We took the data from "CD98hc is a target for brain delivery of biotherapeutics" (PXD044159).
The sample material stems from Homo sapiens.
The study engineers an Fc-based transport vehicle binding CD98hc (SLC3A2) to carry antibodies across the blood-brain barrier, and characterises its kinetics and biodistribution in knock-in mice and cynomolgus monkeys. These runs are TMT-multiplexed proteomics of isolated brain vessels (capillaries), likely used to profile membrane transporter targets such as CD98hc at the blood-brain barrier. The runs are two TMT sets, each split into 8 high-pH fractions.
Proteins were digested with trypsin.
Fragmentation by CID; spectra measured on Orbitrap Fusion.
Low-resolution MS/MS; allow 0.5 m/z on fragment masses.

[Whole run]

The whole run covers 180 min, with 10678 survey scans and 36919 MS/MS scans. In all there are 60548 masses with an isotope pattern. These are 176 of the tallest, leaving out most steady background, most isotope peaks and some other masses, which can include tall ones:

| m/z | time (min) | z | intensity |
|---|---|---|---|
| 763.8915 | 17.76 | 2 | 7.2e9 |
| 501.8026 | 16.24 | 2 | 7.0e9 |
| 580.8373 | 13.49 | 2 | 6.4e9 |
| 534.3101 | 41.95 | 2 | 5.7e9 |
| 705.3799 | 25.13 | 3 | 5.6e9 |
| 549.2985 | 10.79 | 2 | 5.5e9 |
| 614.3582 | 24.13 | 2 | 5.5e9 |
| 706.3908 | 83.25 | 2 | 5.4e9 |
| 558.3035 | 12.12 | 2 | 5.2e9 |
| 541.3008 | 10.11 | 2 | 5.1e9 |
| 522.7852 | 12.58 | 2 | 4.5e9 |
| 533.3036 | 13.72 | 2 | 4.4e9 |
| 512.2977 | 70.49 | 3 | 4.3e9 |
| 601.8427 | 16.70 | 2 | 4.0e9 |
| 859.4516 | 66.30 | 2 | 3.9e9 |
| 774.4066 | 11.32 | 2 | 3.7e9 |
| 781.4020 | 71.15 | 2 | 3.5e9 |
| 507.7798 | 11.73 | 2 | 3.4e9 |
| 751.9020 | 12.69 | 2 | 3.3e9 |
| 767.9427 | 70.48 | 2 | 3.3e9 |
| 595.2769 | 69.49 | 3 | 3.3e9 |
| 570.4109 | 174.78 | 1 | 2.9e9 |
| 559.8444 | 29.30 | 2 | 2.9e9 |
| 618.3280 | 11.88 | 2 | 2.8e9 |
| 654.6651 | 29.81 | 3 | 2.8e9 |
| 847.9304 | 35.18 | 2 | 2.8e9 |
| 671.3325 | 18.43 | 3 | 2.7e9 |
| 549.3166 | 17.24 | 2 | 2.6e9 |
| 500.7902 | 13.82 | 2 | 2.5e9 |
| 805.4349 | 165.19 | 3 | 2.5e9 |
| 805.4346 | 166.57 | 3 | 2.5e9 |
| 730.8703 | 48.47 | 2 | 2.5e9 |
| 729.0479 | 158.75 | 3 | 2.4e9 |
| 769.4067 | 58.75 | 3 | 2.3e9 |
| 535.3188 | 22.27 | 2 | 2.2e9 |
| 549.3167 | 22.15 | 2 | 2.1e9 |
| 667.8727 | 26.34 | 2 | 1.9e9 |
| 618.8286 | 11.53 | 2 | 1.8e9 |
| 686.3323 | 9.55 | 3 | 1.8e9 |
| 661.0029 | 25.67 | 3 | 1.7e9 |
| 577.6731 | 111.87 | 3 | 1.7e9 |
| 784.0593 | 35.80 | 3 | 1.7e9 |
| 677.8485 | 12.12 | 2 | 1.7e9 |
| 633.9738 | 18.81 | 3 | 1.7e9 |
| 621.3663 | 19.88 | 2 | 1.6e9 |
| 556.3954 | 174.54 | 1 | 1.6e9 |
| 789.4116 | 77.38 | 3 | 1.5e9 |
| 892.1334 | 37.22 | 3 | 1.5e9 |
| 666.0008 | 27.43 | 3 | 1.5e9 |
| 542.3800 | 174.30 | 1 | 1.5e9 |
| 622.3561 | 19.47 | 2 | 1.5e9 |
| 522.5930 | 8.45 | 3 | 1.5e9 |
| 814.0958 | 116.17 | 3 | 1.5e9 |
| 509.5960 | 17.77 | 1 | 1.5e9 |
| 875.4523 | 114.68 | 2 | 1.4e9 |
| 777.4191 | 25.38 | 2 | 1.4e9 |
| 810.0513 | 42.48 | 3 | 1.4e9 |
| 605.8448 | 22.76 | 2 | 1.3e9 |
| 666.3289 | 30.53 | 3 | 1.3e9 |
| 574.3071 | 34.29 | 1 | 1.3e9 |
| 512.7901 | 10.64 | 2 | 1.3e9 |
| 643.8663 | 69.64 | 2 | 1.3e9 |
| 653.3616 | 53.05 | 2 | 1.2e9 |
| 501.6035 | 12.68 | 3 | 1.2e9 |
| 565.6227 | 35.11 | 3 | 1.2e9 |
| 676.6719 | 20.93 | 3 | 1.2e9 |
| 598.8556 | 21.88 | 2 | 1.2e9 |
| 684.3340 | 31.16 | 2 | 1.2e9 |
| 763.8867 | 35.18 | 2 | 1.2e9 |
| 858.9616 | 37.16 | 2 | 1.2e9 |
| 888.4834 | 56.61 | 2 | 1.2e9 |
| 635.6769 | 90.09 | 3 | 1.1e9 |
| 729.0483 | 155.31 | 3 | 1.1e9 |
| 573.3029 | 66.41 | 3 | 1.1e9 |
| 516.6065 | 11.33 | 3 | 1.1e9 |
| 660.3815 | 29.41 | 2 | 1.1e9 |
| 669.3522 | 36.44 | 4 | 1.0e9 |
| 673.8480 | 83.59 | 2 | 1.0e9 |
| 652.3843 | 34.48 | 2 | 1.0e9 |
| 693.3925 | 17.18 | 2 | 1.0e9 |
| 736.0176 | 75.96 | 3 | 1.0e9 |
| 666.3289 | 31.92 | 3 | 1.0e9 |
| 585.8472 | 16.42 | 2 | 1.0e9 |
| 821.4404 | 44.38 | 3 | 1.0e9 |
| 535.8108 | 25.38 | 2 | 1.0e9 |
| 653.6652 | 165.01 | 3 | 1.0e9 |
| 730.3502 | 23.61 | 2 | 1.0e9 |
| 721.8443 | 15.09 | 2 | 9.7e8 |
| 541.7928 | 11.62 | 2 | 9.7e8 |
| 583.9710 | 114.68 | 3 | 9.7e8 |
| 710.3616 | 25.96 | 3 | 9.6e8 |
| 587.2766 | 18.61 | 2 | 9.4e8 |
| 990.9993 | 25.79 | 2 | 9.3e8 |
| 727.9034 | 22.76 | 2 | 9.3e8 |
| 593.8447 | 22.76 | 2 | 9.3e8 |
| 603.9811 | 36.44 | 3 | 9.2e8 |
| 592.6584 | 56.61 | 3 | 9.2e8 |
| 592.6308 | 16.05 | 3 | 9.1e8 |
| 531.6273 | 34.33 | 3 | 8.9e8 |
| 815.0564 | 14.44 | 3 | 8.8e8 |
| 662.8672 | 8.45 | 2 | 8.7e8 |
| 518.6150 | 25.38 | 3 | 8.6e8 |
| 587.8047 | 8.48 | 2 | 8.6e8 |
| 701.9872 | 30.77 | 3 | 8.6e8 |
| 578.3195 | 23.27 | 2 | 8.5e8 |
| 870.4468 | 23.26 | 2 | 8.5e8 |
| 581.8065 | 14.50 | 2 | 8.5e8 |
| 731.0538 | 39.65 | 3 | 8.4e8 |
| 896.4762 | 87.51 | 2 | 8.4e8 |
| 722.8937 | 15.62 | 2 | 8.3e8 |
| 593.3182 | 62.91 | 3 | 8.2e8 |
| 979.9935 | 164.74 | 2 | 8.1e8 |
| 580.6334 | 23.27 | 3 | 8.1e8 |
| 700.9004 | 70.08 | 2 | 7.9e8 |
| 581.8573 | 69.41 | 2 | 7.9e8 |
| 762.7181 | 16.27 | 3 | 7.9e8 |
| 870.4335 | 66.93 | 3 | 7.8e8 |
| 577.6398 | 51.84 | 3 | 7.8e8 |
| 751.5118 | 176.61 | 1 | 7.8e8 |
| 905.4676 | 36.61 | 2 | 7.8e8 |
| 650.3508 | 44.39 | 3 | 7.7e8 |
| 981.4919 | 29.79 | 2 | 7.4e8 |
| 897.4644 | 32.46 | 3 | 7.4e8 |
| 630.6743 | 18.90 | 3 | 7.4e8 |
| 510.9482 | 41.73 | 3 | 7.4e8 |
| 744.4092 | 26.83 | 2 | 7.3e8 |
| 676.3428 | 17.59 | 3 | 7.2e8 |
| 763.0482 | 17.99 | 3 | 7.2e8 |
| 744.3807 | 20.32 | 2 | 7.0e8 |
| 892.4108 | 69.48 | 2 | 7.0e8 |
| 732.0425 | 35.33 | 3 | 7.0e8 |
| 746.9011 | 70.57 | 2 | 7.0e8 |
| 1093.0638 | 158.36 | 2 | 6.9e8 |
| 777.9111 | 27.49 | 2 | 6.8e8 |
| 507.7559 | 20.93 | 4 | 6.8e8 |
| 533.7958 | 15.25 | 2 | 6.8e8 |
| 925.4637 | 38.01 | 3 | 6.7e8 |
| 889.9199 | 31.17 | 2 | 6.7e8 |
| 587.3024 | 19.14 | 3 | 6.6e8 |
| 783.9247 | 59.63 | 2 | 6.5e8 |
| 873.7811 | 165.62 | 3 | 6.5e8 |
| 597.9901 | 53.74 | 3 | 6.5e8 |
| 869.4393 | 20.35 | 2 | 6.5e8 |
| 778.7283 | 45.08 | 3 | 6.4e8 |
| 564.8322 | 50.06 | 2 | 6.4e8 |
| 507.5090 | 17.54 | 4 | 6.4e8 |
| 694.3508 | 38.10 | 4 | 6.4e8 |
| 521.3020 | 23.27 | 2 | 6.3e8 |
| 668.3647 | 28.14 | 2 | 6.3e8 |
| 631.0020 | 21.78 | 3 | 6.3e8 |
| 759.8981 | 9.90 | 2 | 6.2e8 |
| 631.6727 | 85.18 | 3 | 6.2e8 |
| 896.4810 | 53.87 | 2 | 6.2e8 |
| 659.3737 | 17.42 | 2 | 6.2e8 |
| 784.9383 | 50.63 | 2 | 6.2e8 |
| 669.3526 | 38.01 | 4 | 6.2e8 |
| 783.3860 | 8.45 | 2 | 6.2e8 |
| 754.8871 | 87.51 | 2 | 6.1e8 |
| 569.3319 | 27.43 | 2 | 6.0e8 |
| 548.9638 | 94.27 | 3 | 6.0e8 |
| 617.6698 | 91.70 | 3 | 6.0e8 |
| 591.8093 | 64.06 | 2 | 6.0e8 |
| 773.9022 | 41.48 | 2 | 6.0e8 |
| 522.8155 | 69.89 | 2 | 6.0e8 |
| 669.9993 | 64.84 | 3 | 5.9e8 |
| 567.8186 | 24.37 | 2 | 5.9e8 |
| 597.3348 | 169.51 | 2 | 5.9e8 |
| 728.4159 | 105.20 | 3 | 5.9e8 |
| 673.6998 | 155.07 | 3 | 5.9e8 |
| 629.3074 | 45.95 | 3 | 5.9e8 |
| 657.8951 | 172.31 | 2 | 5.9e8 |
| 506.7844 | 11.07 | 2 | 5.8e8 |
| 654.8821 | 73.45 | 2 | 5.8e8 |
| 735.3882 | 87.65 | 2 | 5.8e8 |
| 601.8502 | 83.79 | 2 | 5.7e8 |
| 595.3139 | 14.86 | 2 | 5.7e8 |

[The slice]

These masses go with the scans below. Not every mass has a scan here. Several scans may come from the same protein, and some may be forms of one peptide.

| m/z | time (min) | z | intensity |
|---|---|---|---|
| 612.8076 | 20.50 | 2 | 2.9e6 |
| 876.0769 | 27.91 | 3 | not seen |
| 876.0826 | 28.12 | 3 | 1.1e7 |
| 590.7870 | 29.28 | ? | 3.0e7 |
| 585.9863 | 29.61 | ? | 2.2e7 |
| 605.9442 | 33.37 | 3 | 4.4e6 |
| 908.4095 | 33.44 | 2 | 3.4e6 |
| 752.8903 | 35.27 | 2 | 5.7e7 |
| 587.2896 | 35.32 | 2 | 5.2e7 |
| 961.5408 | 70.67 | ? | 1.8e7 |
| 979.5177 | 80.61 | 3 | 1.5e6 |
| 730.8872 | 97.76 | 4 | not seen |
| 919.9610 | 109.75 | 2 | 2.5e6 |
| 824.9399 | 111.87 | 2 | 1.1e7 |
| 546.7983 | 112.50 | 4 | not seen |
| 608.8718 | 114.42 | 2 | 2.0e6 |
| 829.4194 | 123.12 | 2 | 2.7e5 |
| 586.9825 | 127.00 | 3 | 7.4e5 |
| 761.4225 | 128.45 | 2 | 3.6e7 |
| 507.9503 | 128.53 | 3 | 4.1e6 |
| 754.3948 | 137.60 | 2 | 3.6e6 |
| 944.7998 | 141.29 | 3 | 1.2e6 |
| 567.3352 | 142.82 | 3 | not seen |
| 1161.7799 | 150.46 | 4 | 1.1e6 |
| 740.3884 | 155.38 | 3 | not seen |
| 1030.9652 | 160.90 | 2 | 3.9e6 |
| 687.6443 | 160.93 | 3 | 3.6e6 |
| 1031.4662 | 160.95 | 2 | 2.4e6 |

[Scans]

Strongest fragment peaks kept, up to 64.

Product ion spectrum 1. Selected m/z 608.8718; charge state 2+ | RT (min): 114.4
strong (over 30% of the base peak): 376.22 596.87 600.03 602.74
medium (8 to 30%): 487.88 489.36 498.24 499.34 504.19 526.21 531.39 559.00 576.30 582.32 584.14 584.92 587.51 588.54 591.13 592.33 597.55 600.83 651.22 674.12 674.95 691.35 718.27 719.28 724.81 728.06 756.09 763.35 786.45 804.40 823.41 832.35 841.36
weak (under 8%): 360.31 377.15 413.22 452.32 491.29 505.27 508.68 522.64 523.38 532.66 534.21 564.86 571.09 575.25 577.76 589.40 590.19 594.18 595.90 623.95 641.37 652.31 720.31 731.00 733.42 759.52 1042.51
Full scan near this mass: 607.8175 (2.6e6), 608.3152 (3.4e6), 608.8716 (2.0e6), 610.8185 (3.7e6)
Annotation:
600.03	prec-18^2+
376.22	y(1)
841.36	b(8)
691.35	y(4)
489.36	y(2)
823.41	b(8)-18
576.30	y(3)
498.24	a(5)
526.21	b(5)
804.40	y(5)
786.45	y(5)-18
641.37	b(6)
452.32	y(6)^2+
413.22	b(4)
377.15	y(1) isotope
Call: VVDVLDSIK[+229.1629]
Confidence in the match: confident
Source protein: Carbonic anhydrase 2 (CA2, P00918)

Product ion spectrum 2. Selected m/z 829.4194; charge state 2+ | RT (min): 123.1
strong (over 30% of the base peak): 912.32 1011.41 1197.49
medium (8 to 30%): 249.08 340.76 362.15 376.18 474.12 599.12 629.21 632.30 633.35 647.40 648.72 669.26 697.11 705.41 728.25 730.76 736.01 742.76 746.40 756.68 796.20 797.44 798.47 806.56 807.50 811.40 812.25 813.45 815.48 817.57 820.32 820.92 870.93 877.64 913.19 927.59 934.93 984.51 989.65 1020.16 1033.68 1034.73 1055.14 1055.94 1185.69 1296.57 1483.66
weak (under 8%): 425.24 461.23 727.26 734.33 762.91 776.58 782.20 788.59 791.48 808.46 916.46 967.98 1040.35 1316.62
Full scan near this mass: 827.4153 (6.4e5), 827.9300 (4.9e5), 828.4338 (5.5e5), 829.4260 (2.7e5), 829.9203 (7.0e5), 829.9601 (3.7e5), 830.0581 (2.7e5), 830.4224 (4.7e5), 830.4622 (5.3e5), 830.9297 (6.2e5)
Annotation: nothing assigned
Call: no reliable match

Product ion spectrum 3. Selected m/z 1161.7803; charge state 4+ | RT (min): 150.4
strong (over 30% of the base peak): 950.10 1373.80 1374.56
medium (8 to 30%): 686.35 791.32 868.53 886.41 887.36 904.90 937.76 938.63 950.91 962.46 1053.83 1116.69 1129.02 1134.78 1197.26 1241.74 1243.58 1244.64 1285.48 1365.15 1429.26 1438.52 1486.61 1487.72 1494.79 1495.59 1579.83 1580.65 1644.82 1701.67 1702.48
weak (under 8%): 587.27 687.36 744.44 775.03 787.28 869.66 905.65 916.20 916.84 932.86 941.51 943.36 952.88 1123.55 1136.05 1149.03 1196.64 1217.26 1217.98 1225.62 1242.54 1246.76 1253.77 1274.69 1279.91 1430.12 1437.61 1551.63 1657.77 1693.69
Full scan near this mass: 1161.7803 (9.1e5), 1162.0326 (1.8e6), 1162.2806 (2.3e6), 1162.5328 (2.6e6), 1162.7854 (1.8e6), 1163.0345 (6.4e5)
Annotation:
1373.80	y(23)^2+
950.10	b(16)^2+
1494.79	y(25)^2+
886.41	b(6)
1134.78	y(29)^3+
904.90	y(15)^2+
1579.83	y(27)^2+
686.35	b(4)
1243.58	b(10)
1701.67	y(29)^2+
1244.64	b(10) isotope
962.46	y(16)^2+
887.36	b(6) isotope
868.53	b(6)-18
1486.61	b(12)
1487.72	b(12) isotope
791.32	y(6)
1274.69	y(21)^2+
916.20	y(23)^3+
787.28	b(5)
1437.61	y(24)^2+
1217.26	y(20)^2+
1693.69	y(14)-18
775.03	y(13)^2+
587.27	b(3)
1225.62	b(10)-18
1196.64	y(31)^3+
869.66	b(6)-18 isotope
Call: [+229.1629]-EEVVTVGNSVNEGLNQPTDDSC[+57.0215]FDPYTVSHYAVGDEWER
Confidence in the match: confident
Source protein: Fibronectin (FN1, P02751)

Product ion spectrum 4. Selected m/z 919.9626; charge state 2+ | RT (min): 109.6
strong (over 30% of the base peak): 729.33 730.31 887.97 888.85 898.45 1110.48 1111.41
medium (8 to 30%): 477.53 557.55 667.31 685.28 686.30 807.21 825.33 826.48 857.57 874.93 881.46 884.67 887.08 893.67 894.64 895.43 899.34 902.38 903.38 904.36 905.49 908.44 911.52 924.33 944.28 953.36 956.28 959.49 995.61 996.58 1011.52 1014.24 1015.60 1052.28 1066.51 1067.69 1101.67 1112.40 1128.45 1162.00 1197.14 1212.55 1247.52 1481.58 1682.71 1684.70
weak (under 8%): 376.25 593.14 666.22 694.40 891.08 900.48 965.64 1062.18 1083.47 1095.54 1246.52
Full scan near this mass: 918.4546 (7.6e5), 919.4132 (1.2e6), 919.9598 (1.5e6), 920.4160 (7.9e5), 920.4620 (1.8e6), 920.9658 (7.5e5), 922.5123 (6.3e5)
Annotation:
729.33	y(6)
1110.48	b(8)
898.45	y(8)-17
899.34	y(8)-17 isotope
995.61	b(7)
825.33	b(5)
996.58	b(7) isotope
1014.24	y(9)
807.21	b(5)-18
1128.45	y(10)-17
924.33	b(6)
666.22	a(4)
593.14	b(3)
694.40	b(4)
1246.52	y(11)
Call: [+229.1629]-Q[+0.9840]SFTMVADTPENLR
Confidence in the match: tentative
Source protein: LIM and SH3 domain protein 1 (LASP1, Q14847), if the peptide is right

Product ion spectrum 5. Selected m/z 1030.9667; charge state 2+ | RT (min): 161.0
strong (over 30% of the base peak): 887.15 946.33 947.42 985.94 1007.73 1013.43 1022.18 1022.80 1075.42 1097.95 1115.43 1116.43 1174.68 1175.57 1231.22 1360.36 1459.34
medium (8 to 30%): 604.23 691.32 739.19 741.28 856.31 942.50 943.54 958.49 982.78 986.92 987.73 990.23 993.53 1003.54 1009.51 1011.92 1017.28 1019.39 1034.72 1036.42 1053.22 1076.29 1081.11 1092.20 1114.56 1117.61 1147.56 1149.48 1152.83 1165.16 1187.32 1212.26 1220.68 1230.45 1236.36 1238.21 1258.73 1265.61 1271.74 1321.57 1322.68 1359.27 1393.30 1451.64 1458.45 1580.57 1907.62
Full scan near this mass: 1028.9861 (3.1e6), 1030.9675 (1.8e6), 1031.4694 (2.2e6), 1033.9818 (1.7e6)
Annotation:
946.33	b(6)
1115.43	y(8)
947.42	b(6) isotope
1174.68	b(8)
1022.80	prec-17^2+
1075.42	b(7)
887.15	y(6)
1022.18	prec-18^2+
1230.45	y(9)
1359.27	y(10)
1321.57	b(9)
1076.29	b(7) isotope
1458.45	y(11)
Call: [+229.1629]-MNQVEDEVFEEFC[+57.0215]R
Confidence in the match: confident
Source protein: Structural maintenance of chromosomes protein 1A (SMC1A, Q14683)

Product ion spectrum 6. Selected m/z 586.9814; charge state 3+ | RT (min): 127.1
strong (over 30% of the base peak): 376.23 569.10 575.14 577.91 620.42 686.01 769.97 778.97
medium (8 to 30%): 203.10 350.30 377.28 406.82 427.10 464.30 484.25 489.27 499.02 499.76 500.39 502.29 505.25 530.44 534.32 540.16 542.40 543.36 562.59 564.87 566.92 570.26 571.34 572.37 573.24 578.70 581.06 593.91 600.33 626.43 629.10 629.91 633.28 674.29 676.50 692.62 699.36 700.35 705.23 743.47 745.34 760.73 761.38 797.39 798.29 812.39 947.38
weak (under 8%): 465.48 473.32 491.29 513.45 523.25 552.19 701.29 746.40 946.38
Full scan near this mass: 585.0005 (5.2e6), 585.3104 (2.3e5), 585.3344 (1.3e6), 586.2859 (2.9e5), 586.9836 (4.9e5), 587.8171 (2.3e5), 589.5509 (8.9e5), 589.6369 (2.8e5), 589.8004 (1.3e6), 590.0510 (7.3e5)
Annotation:
778.97	b(14)^2+
620.42	b(11)-18^2+
686.01	b(12)^2+
376.23	a(2)
769.97	b(14)-18^2+
499.76	b(8)^2+
699.36	b(5)
543.36	b(9)^2+
203.10	y(2)
502.29	y(5)
743.47	b(13)^2+
573.24	y(6)
761.38	y(8)
534.32	b(9)-18^2+
674.29	y(7)
593.91	b(10)^2+
581.06	prec-18^3+
600.33	b(4)
947.38	y(10)
473.32	a(3)
Call: [+229.1629]-SSPVVIDASTAIDAPS
Confidence in the match: fairly confident
Source protein: Fibronectin (FN1, P02751)

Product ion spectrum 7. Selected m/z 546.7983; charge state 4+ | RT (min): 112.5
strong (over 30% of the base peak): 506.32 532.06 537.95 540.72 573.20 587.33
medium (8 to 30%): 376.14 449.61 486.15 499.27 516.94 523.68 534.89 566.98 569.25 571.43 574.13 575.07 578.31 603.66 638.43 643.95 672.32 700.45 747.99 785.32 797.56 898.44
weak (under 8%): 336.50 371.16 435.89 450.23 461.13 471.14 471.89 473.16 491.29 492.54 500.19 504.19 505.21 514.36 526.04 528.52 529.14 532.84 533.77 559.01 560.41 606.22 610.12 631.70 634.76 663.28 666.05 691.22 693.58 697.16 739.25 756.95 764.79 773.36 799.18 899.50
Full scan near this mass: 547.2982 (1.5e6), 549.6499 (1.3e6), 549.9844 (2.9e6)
Annotation:
506.32	b(7)^2+
573.20	y(5)
587.33	y(11)^2+
534.89	b(8)^2+
643.95	y(12)^2+
578.31	y(11)-18^2+
898.44	b(6)
574.13	y(5) isotope
747.99	b(12)-18^2+ or y(14)-18^2+
785.32	b(5)
672.32	y(6) or b(4)
797.56	b(13)-18^2+
486.15	y(4)
700.45	y(13)^2+
899.50	b(6) isotope
773.36	y(7)
371.16	y(3)
Call: [+229.1629]-EESPLLIGQQSTVSDVPR
Confidence in the match: confident
Source protein: Fibronectin (FN1, P02751)

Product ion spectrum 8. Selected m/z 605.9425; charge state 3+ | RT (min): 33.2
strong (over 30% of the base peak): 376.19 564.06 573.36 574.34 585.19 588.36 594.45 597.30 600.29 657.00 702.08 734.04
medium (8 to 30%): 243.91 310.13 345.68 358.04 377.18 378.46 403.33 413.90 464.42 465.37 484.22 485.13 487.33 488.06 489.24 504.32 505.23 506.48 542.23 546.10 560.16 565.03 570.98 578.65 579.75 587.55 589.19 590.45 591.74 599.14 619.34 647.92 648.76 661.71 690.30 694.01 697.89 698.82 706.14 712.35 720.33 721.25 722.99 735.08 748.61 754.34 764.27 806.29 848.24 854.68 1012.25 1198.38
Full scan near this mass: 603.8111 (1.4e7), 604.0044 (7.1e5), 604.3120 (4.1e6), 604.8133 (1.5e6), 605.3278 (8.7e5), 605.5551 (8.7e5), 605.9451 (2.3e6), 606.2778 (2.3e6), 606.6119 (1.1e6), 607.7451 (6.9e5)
Annotation:
376.19	y(1)
734.04	b(6)
600.29	prec-18^3+
564.06	b(9)^2+
657.00	b(11)^2+
506.48	b(8)^2+
542.23	y(7)^2+
504.32	y(2)
599.14	b(10)^2+
735.08	b(6) isotope
619.34	y(3)
590.45	b(10)-18^2+
403.33	y(5)^2+
485.13	y(6)^2+
690.30	y(4)
345.68	y(4)^2+
377.18	y(1) isotope
848.24	b(7)
487.33	y(2)-17 or b(4)-18
310.13	y(3)^2+
Call: WC[+57.0215]GTTQNYDADQK[+229.1629]
Confidence in the match: confident
Source protein: Fibronectin (FN1, P02751)

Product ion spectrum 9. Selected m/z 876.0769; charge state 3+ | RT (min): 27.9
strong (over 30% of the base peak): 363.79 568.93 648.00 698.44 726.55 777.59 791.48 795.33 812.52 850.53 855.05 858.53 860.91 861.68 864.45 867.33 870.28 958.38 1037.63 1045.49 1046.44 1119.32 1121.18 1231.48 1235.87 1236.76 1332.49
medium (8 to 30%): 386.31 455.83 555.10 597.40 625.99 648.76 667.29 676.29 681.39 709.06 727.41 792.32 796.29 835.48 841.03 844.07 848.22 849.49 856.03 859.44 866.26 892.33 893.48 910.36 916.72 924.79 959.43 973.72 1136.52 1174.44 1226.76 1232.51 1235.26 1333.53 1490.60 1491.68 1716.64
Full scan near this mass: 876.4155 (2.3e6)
Annotation:
568.93	b(9)^2+
791.48	b(14)^2+
1045.49	y(8)
795.33	y(6)
1231.48	y(10)
958.38	y(7)
1046.44	y(8) isotope
1121.18	y(21)^2+
726.55	b(13)^2+ or b(5)
648.00	b(11)^2+
1119.32	b(19)^2+
1332.49	y(11)
870.28	prec-18^3+
363.79	b(5)^2+
698.44	b(12)^2+
1037.63	b(18)^2+
973.72	b(17)^2+
597.40	b(4) or b(10)^2+
1232.51	y(10) isotope
1174.44	y(9)
1491.68	y(13) isotope
681.39	y(5)
1490.60	y(13)
455.83	b(7)^2+
1136.52	b(9)
893.48	y(16)-18^2+ or b(7)-17
667.29	y(11)^2+
1226.76	b(21)^2+
1333.53	y(11) isotope
910.36	b(7)
959.43	y(7) isotope
916.72	b(16)^2+
386.31	b(1)
796.29	y(6) isotope
1716.64	y(15)
Call: [+229.1629]-RPGGEPSPEGTTGQ[+0.9840]SYNQYSQR
Confidence in the match: fairly confident
Source protein: Fibronectin (FN1, P02751)

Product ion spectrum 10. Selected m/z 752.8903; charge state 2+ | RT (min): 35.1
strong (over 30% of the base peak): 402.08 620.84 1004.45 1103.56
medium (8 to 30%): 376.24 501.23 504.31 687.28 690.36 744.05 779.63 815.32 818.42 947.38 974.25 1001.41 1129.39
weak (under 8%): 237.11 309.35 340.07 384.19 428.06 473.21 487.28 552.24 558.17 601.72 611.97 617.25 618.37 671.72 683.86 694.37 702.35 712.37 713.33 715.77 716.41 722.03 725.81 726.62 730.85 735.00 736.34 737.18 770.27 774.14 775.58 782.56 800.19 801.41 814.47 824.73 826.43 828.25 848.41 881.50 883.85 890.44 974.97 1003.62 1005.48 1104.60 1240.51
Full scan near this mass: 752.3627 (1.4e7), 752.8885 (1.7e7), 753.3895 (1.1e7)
Annotation:
620.84	y(8)^2+
1004.45	y(6)
1103.56	y(7)
402.08	b(3)
744.05	prec-18^2+
690.36	y(3)
501.23	b(4)
818.42	y(4)
504.31	y(2)
815.32	b(7)
687.28	b(6)
1129.39	b(9)
1001.41	b(8)
376.24	y(1)
947.38	y(5)
384.19	b(3)-18
702.35	y(9)^2+
1005.48	y(6) isotope
558.17	b(5)
473.21	a(4)
552.24	y(7)^2+
237.11	a(2)
487.28	y(2)-17
1104.60	y(7) isotope
Call: TYHVGEQWQK[+229.1629]
Confidence in the match: confident
Source protein: Fibronectin (FN1, P02751)

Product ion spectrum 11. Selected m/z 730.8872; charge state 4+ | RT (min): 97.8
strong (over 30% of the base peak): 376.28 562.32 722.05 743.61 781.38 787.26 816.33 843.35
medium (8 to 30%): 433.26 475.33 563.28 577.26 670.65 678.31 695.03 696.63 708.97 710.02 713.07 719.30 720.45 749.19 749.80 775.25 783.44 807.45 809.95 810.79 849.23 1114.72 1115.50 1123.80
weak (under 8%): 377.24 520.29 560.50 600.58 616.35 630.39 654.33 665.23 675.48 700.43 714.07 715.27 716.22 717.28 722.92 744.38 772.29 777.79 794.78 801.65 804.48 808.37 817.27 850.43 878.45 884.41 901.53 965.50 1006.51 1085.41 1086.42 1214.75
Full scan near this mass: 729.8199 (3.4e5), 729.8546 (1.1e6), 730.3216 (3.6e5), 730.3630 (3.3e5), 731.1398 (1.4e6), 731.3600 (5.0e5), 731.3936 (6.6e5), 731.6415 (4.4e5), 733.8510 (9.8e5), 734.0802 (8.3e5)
Annotation:
562.32	y(3)
843.35	b(13)-18^2+ or b(13)-17^2+
376.28	y(1)
743.61	b(11)^2+
816.33	b(5)
1114.72	b(18)-18^2+
475.33	y(2)
1123.80	b(18)^2+
563.28	y(3) isotope
708.97	y(11)-18^2+
965.50	b(15)^2+
630.39	b(9)^2+
901.53	b(14)^2+
377.24	y(1) isotope
675.48	y(4)
817.27	b(5) isotope
Call: TEIDK[+229.1629]PSQMQVTDVQDNSISVK[+229.1629]
Confidence in the match: fairly confident
Source protein: Fibronectin (FN1, P02751)

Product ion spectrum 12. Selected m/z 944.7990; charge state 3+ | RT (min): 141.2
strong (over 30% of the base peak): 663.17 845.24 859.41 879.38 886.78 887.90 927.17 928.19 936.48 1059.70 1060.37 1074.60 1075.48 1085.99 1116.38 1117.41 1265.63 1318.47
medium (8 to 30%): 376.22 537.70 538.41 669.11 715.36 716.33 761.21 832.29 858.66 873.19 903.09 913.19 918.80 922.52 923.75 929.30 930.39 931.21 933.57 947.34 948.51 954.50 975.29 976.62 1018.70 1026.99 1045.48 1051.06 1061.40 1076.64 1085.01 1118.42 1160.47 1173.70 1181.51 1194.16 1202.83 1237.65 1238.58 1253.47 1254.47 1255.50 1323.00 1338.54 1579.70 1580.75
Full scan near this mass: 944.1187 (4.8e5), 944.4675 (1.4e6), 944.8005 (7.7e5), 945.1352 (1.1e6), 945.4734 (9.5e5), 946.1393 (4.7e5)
Annotation:
1116.38	y(10) or y(19)^2+
886.78	b(14)^2+
879.38	y(15)^2+
1074.60	b(8)
663.17	y(5)
1253.47	y(11)
715.36	b(5)
1237.65	b(9)
1085.01	b(18)^2+
1018.70	b(17)-18^2+
1254.47	y(11) isotope
858.66	b(13)^2+
975.29	b(7)
1238.58	b(9) isotope
832.29	y(7)-17
761.21	y(6)-17
Call: [+229.1629]-GDVVDPYVYVEIHGIPADC[+57.0215]AEQR as its M+1 isotope
Confidence in the match: doubtful
Close rivals: [+229.1629]-GDVVDPYVYVEIHGIPADC[+57.0215]AEQ[+0.9840]R (doubtful)
Source protein: Inactive phospholipase C-like protein 2 (PLCL2, Q9UPR0), if the peptide is right

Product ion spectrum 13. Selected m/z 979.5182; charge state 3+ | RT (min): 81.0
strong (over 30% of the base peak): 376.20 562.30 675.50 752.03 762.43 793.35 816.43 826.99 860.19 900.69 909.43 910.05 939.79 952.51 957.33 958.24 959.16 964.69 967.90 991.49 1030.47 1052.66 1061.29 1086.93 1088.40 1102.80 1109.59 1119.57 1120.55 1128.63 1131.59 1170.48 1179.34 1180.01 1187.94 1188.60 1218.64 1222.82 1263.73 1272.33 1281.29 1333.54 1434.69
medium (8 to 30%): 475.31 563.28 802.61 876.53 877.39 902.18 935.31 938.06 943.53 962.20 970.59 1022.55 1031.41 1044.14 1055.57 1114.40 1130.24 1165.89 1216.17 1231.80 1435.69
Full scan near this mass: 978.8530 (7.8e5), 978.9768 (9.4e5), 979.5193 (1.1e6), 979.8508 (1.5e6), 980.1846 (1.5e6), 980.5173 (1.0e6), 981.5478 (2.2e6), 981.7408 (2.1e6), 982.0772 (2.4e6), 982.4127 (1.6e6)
Compared with scan 11, this peptide measures about 16.01 Da heavier. Shared peaks include scan 11's b(5), y(1), y(2), y(3) and y(4). Moved by the same mass, divided by the ion's charge: that scan's b(11)^2+ to 752.03, b(14)^2+ to 909.43, b(18)^2+ to 1131.59.
Annotation:
562.30	y(3)
1061.29	y(17)^2+
1281.29	b(21)^2+
1119.57	y(8)
1131.59	b(18)^2+
376.20	y(1)
816.43	b(5)
675.50	y(4)
1088.40	b(17)^2+
752.03	b(11)^2+
1187.94	b(19)^2+
909.43	b(14)^2+
826.99	y(18)^3+
1434.69	y(11)
860.19	b(13)^2+
991.49	y(7)
1128.63	b(8)
1333.54	y(10)
1218.64	y(9)
1120.55	y(8) isotope
762.43	y(5)
563.28	y(3) isotope
876.53	y(6)
1231.80	b(20)^2+
1435.69	y(11) isotope
802.61	b(12)^2+
475.31	y(2)
Call: TEIDK[+229.1629]PSQM[+15.9949]QVTDVQDNSISVK[+229.1629]
Confidence in the match: fairly confident
Close rivals: TEIDK[+229.1629]P[+15.9949]SQMQVTDVQDNSISVK[+229.1629] (doubtful)
Source protein: Fibronectin (FN1, P02751)

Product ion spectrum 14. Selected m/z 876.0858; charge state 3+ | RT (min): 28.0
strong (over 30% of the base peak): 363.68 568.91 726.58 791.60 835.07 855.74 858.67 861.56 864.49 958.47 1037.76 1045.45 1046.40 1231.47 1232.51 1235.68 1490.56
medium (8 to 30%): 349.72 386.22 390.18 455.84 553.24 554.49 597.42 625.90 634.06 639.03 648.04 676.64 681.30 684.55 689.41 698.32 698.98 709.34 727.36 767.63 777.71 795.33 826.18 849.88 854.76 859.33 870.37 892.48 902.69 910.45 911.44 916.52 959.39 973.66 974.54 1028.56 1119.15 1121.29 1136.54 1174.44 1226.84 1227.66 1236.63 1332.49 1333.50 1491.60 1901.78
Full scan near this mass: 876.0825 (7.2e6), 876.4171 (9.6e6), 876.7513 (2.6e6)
Same precursor as scan 9 and at about the same time. Shared peaks include scan 9's y(6), y(7), y(8), y(9), y(10), y(11), y(13) and y(21)^2+.
Annotation:
791.60	b(14)^2+
568.91	b(9)^2+
1045.45	y(8)
1231.47	y(10)
1037.76	b(18)^2+
726.58	b(13)^2+ or b(5)
858.67	y(15)^2+
1232.51	y(10) isotope
1046.40	y(8) isotope
835.07	b(15)^2+
1490.56	y(13)
958.47	y(7)
363.68	b(5)^2+
1226.84	b(21)^2+
870.37	prec-18^3+
1491.60	y(13) isotope
648.04	b(11)^2+
1332.49	y(11)
910.45	b(7)
973.66	b(17)^2+
1119.15	b(19)^2+
698.32	b(12)^2+ or a(5)
1121.29	y(21)^2+
795.33	y(6)
597.42	b(4) or b(10)^2+
553.24	y(4)
386.22	b(1)
849.88	y(15)-18^2+
1174.44	y(9)
916.52	b(16)^2+
959.39	y(7) isotope
1333.50	y(11) isotope
390.18	y(3)
639.03	b(11)-18^2+
455.84	b(7)^2+
681.30	y(5)
1028.56	b(18)-18^2+ or y(8)-17
689.41	b(12)-18^2+
892.48	b(7)-18
709.34	b(5)-17
911.44	b(7) isotope
902.69	y(16)^2+
1136.54	b(9)
Call: [+229.1629]-RPGGEPSPEGTTGQ[+0.9840]SYNQYSQR
Confidence in the match: confident
Source protein: Fibronectin (FN1, P02751)

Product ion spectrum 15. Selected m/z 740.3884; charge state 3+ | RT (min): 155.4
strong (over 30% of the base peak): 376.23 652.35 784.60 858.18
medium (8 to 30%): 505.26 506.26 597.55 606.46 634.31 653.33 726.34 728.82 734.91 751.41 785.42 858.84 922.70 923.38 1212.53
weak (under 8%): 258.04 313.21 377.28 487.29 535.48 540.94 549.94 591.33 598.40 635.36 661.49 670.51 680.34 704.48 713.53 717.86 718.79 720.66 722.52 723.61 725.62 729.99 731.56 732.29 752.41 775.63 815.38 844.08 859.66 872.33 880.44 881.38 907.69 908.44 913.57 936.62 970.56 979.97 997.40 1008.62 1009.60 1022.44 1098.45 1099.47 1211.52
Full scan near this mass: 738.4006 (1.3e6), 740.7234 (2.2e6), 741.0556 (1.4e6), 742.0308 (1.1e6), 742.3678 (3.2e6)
Annotation:
784.60	b(12)^2+
858.18	b(13)^2+
652.35	y(3)
376.23	y(1)
505.26	y(2)
597.55	b(9)-18^2+
653.33	y(3) isotope
922.70	b(14)^2+
734.91	b(11)^2+
726.34	b(11)-18^2+ or b(11)-17^2+
751.41	y(4)
606.46	b(9)^2+
506.26	y(2) isotope
634.31	y(3)-18
1211.52	b(9)
752.41	y(4) isotope
377.28	y(1) isotope
880.44	y(5)
997.40	b(7)
487.29	y(2)-18
1098.45	b(8)
881.38	y(5) isotope
1008.62	y(6)
Call: [+229.1629]-SYSATEETLQEVFEK[+229.1629]
Confidence in the match: confident
Source protein: Nucleolin (NCL, P19338)

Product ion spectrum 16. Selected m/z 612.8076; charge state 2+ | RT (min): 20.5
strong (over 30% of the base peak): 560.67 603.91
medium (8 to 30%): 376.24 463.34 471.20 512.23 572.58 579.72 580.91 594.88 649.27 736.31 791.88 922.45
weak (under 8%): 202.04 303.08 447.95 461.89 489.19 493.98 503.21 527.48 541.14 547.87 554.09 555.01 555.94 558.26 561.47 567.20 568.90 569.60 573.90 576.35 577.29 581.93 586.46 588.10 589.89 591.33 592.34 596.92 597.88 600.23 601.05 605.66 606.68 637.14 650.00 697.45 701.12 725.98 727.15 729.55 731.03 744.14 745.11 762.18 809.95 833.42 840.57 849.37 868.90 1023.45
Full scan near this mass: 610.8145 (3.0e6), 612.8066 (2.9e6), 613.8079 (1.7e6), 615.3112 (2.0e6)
Annotation:
603.91	prec-18^2+
736.31	y(5)
649.27	y(4)
463.34	y(2)
922.45	y(6)
471.20	b(4)-18
512.23	y(7)^2+
376.24	y(1)
558.26	b(5)-18
592.34	y(3)
576.35	b(5)
762.18	b(7)
849.37	b(8)
744.14	b(7)-18
202.04	b(2)
1023.45	y(7)
303.08	b(3)
489.19	b(4)
Call: NSTWSGESK[+229.1629]
Confidence in the match: confident
Source protein: Nucleolin (NCL, P19338)

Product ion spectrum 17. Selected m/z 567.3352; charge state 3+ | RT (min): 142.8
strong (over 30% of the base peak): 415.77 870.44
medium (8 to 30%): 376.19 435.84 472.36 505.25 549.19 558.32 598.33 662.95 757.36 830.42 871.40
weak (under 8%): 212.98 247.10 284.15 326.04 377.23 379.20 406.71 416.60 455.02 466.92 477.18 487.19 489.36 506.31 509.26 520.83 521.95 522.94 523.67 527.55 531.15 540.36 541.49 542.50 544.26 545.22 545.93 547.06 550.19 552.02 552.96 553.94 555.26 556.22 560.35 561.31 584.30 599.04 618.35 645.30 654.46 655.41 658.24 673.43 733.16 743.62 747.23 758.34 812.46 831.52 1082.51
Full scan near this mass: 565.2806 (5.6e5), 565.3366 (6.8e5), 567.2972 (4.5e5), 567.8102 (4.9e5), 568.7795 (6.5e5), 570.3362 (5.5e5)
Annotation:
415.77	y(5)^2+
870.44	b(6)
757.36	b(5)
830.42	y(5)
598.33	b(9)^2+
435.84	b(6)^2+
376.19	y(1)
505.25	y(2)
871.40	b(6) isotope
662.95	b(10)^2+
472.36	y(6)^2+
406.71	y(5)-18^2+
379.20	b(5)^2+
758.34	b(5) isotope
831.52	y(5) isotope
561.31	prec-18^3+
658.24	b(4)
521.95	y(7)^2+
506.31	y(2) isotope
1082.51	b(8)
377.23	y(1) isotope
Call: [+229.1629]-EGELVLPDLEK[+229.1629]
Confidence in the match: confident
Source protein: LIM domain only protein 7 (LMO7, Q8WWI1)

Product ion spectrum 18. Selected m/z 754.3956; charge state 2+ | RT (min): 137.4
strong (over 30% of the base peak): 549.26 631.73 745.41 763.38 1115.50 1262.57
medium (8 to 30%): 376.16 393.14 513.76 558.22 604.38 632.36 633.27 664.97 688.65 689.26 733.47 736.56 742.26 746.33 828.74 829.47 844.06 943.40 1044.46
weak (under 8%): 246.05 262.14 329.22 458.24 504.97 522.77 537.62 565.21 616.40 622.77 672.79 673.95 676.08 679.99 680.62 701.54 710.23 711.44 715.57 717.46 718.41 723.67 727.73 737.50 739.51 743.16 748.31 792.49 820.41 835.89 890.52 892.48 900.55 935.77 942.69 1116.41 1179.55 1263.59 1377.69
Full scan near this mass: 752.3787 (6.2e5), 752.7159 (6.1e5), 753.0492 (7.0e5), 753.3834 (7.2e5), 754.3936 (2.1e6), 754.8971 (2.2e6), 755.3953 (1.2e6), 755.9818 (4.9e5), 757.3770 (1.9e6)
Annotation:
1115.50	b(9)
1262.57	b(10)
763.38	y(7)
943.40	b(7)
393.14	y(3)
1044.46	b(8)
376.16	y(3)-17
565.21	y(5)
246.05	y(2)
616.40	b(4)
1116.41	b(9) isotope
1263.59	b(10) isotope
1179.55	y(11)
458.24	b(2)
892.48	y(8)
717.46	a(5)
329.22	b(1)
Call: [+229.1629]-VEGTEPTTAFNL
Confidence in the match: confident
Source protein: Nucleolin (NCL, P19338)

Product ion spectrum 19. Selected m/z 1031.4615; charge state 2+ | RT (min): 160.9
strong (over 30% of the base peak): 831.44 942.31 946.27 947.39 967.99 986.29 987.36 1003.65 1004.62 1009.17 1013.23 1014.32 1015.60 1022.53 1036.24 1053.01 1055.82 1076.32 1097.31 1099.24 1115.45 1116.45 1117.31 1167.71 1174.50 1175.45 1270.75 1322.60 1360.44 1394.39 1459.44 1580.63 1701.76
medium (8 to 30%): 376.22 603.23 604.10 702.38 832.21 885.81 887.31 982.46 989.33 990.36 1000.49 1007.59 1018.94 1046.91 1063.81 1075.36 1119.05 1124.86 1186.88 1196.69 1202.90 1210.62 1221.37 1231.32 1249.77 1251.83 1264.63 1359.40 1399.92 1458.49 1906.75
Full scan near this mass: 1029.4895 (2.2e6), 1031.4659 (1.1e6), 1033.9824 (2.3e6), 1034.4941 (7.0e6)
Annotation: nothing assigned
Call: unknown

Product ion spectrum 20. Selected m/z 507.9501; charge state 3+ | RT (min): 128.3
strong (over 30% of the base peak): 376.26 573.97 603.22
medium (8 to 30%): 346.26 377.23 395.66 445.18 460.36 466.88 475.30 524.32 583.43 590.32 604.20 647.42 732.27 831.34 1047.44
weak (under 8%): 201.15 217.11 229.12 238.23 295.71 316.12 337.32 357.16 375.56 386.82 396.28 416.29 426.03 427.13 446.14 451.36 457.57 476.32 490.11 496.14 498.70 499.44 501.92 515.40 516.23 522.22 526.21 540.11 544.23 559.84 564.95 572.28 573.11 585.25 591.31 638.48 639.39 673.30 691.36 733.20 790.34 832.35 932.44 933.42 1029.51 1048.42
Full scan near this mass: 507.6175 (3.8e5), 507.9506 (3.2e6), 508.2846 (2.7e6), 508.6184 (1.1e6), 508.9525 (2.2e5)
Annotation:
573.97	b(10)^2+
376.26	y(1)
603.22	b(5)
460.36	y(6)^2+
475.30	y(2)
590.32	y(3)
466.88	b(8)^2+
524.32	b(9)^2+
732.27	b(6)
1047.44	b(9)
647.42	y(9)^2+
346.26	y(4)^2+
831.34	b(7)
395.66	y(5)^2+
583.43	y(8)^2+
377.23	y(1) isotope
604.20	b(5) isotope
1048.42	b(9) isotope
691.36	y(4)
357.16	b(3)
295.71	y(3)^2+
932.44	b(8)
733.20	b(6) isotope
832.35	b(7) isotope
476.32	y(2) isotope
229.12	b(2)
201.15	a(2)
238.23	y(2)^2+
416.29	b(7)^2+
591.31	y(3) isotope
933.42	b(8) isotope
Call: DLQFVEVTDVK[+229.1629]
Confidence in the match: confident
Source protein: Fibronectin (FN1, P02751)

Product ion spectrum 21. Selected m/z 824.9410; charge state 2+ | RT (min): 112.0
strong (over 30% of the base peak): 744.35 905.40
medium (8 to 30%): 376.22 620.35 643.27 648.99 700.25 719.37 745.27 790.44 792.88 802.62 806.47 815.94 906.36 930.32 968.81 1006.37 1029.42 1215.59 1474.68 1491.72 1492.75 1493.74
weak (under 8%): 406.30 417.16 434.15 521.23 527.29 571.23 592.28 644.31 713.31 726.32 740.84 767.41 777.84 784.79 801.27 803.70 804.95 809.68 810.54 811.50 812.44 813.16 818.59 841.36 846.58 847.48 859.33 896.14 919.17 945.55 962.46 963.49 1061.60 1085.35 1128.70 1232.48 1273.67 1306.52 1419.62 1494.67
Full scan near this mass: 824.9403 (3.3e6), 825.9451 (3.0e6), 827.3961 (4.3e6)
Annotation:
905.40	b(7)
744.35	y(6)
815.94	prec-18^2+
1006.37	b(8)
620.35	b(4)
790.44	b(6)
643.27	y(5)
719.37	b(5)
1029.42	y(9)
930.32	y(8)
906.36	b(7) isotope
1215.59	y(11)
1474.68	b(12)
745.27	y(6) isotope
1232.48	b(10)
841.36	y(7)-18
644.31	y(5) isotope
417.16	y(3)
434.15	b(2)
521.23	b(3)
592.28	a(4)
726.32	y(6)-18
859.33	y(7)
406.30	a(2)
Call: [+229.1629]-GFSVVADTPELQ[+0.9840]R
Confidence in the match: fairly confident
Source protein: LIM and SH3 domain protein 1 (LASP1, Q14847)

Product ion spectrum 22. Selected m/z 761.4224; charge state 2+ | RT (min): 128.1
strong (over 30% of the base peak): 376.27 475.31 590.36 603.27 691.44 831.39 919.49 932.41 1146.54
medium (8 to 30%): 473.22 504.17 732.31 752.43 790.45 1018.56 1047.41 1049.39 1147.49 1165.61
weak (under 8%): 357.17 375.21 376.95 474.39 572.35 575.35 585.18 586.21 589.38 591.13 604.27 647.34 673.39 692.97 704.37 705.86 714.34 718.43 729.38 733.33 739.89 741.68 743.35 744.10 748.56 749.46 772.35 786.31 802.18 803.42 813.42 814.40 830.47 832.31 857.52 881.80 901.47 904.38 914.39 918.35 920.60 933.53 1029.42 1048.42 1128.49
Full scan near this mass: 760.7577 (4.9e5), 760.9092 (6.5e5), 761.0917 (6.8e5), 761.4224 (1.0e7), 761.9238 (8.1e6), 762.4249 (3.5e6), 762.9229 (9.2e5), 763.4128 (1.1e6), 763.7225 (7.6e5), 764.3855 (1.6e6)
The same neutral mass as scan 20, in a different charge state and at about the same time. The peaks in common include that scan's b(7), b(8), b(9), y(1), y(2), y(3), y(4) and y(9)^2+.
Annotation:
1146.54	b(10)
376.27	y(1)
691.44	y(4)
919.49	y(6)
475.31	y(2)
831.39	b(7)
590.36	y(3)
932.41	b(8)
603.27	b(5)
1047.41	b(9)
732.31	b(6)
752.43	prec-18^2+
790.45	y(5)
1018.56	y(7)
1147.49	b(10) isotope
504.17	b(4)
1165.61	y(8)
1029.42	b(9)-18
914.39	b(8)-18
647.34	y(9)^2+
1128.49	b(10)-18
1048.42	b(9) isotope
832.31	b(7) isotope
920.60	y(6) isotope
673.39	y(4)-18
901.47	y(6)-18
572.35	y(3)-18
357.17	b(3)
813.42	b(7)-18
586.21	b(5)-17
933.53	b(8) isotope
604.27	b(5) isotope
803.42	a(7)
733.33	b(6) isotope
585.18	b(5)-18
714.34	b(6)-18
772.35	y(5)-18
Call: DLQFVEVTDVK[+229.1629]
Confidence in the match: confident
Source protein: Fibronectin (FN1, P02751)

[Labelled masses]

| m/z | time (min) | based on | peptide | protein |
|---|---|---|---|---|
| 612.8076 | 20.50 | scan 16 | NSTWSGESK[+229.1629] | NCL |
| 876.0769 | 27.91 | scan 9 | [+229.1629]-RPGGEPSPEGTTGQ[+0.9840]SYNQYSQR | FN1 |
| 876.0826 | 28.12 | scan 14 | [+229.1629]-RPGGEPSPEGTTGQ[+0.9840]SYNQYSQR | FN1 |
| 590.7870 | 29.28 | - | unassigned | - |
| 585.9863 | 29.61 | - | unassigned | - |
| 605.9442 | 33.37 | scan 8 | WC[+57.0215]GTTQNYDADQK[+229.1629] | FN1 |
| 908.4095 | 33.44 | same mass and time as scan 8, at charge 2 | WC[+57.0215]GTTQNYDADQK[+229.1629] | FN1 |
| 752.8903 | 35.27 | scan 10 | TYHVGEQWQK[+229.1629] | FN1 |
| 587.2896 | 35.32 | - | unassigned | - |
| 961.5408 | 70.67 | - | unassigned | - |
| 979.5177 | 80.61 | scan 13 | TEIDK[+229.1629]PSQM[+15.9949]QVTDVQDNSISVK[+229.1629] (site uncertain) | FN1 |
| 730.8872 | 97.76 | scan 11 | TEIDK[+229.1629]PSQMQVTDVQDNSISVK[+229.1629] | FN1 |
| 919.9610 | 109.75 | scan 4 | [+229.1629]-Q[+0.9840]SFTMVADTPENLR (uncertain) | LASP1, if the peptide is right |
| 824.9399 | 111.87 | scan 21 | [+229.1629]-GFSVVADTPELQ[+0.9840]R | LASP1 |
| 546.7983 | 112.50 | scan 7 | [+229.1629]-EESPLLIGQQSTVSDVPR | FN1 |
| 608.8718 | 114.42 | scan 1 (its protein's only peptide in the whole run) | VVDVLDSIK[+229.1629] | CA2 (rests on one peptide) |
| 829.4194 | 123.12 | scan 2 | unassigned | - |
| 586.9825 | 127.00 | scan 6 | [+229.1629]-SSPVVIDASTAIDAPS | FN1 |
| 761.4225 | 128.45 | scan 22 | DLQFVEVTDVK[+229.1629] | FN1 |
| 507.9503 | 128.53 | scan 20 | DLQFVEVTDVK[+229.1629] | FN1 |
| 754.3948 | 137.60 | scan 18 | [+229.1629]-VEGTEPTTAFNL | NCL |
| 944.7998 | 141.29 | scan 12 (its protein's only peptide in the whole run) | [+229.1629]-GDVVDPYVYVEIHGIPADC[+57.0215]AEQR as its M+1 isotope (only a guess) | PLCL2, if the peptide is right (rests on one peptide) |
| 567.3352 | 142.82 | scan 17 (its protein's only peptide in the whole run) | [+229.1629]-EGELVLPDLEK[+229.1629] | LMO7 (rests on one peptide) |
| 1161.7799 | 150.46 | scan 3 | [+229.1629]-EEVVTVGNSVNEGLNQPTDDSC[+57.0215]FDPYTVSHYAVGDEWER | FN1 |
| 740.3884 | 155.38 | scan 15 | [+229.1629]-SYSATEETLQEVFEK[+229.1629] | NCL |
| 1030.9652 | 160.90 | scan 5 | [+229.1629]-MNQVEDEVFEEFC[+57.0215]R | SMC1A |
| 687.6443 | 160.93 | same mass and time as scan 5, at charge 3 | [+229.1629]-MNQVEDEVFEEFC[+57.0215]R | SMC1A |
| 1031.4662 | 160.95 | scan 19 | unassigned | - |

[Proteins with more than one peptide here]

- Scans 3, 6, 7, 8, 9, 10, 11, 13, 14, 20 and 22: 8 peptides of Fibronectin (FN1, P02751). These scans cover residues 445-457, 912-922, 1526-1543, 1631-1652, 1983-1998, 2276-2314, 2392-2401 and 2426-2447 of its 2477 residues.
- Scans 15, 16 and 18: 3 peptides of Nucleolin (NCL, P19338). These scans cover residues 298-309, 478-486 and 494-508 of its 710 residues.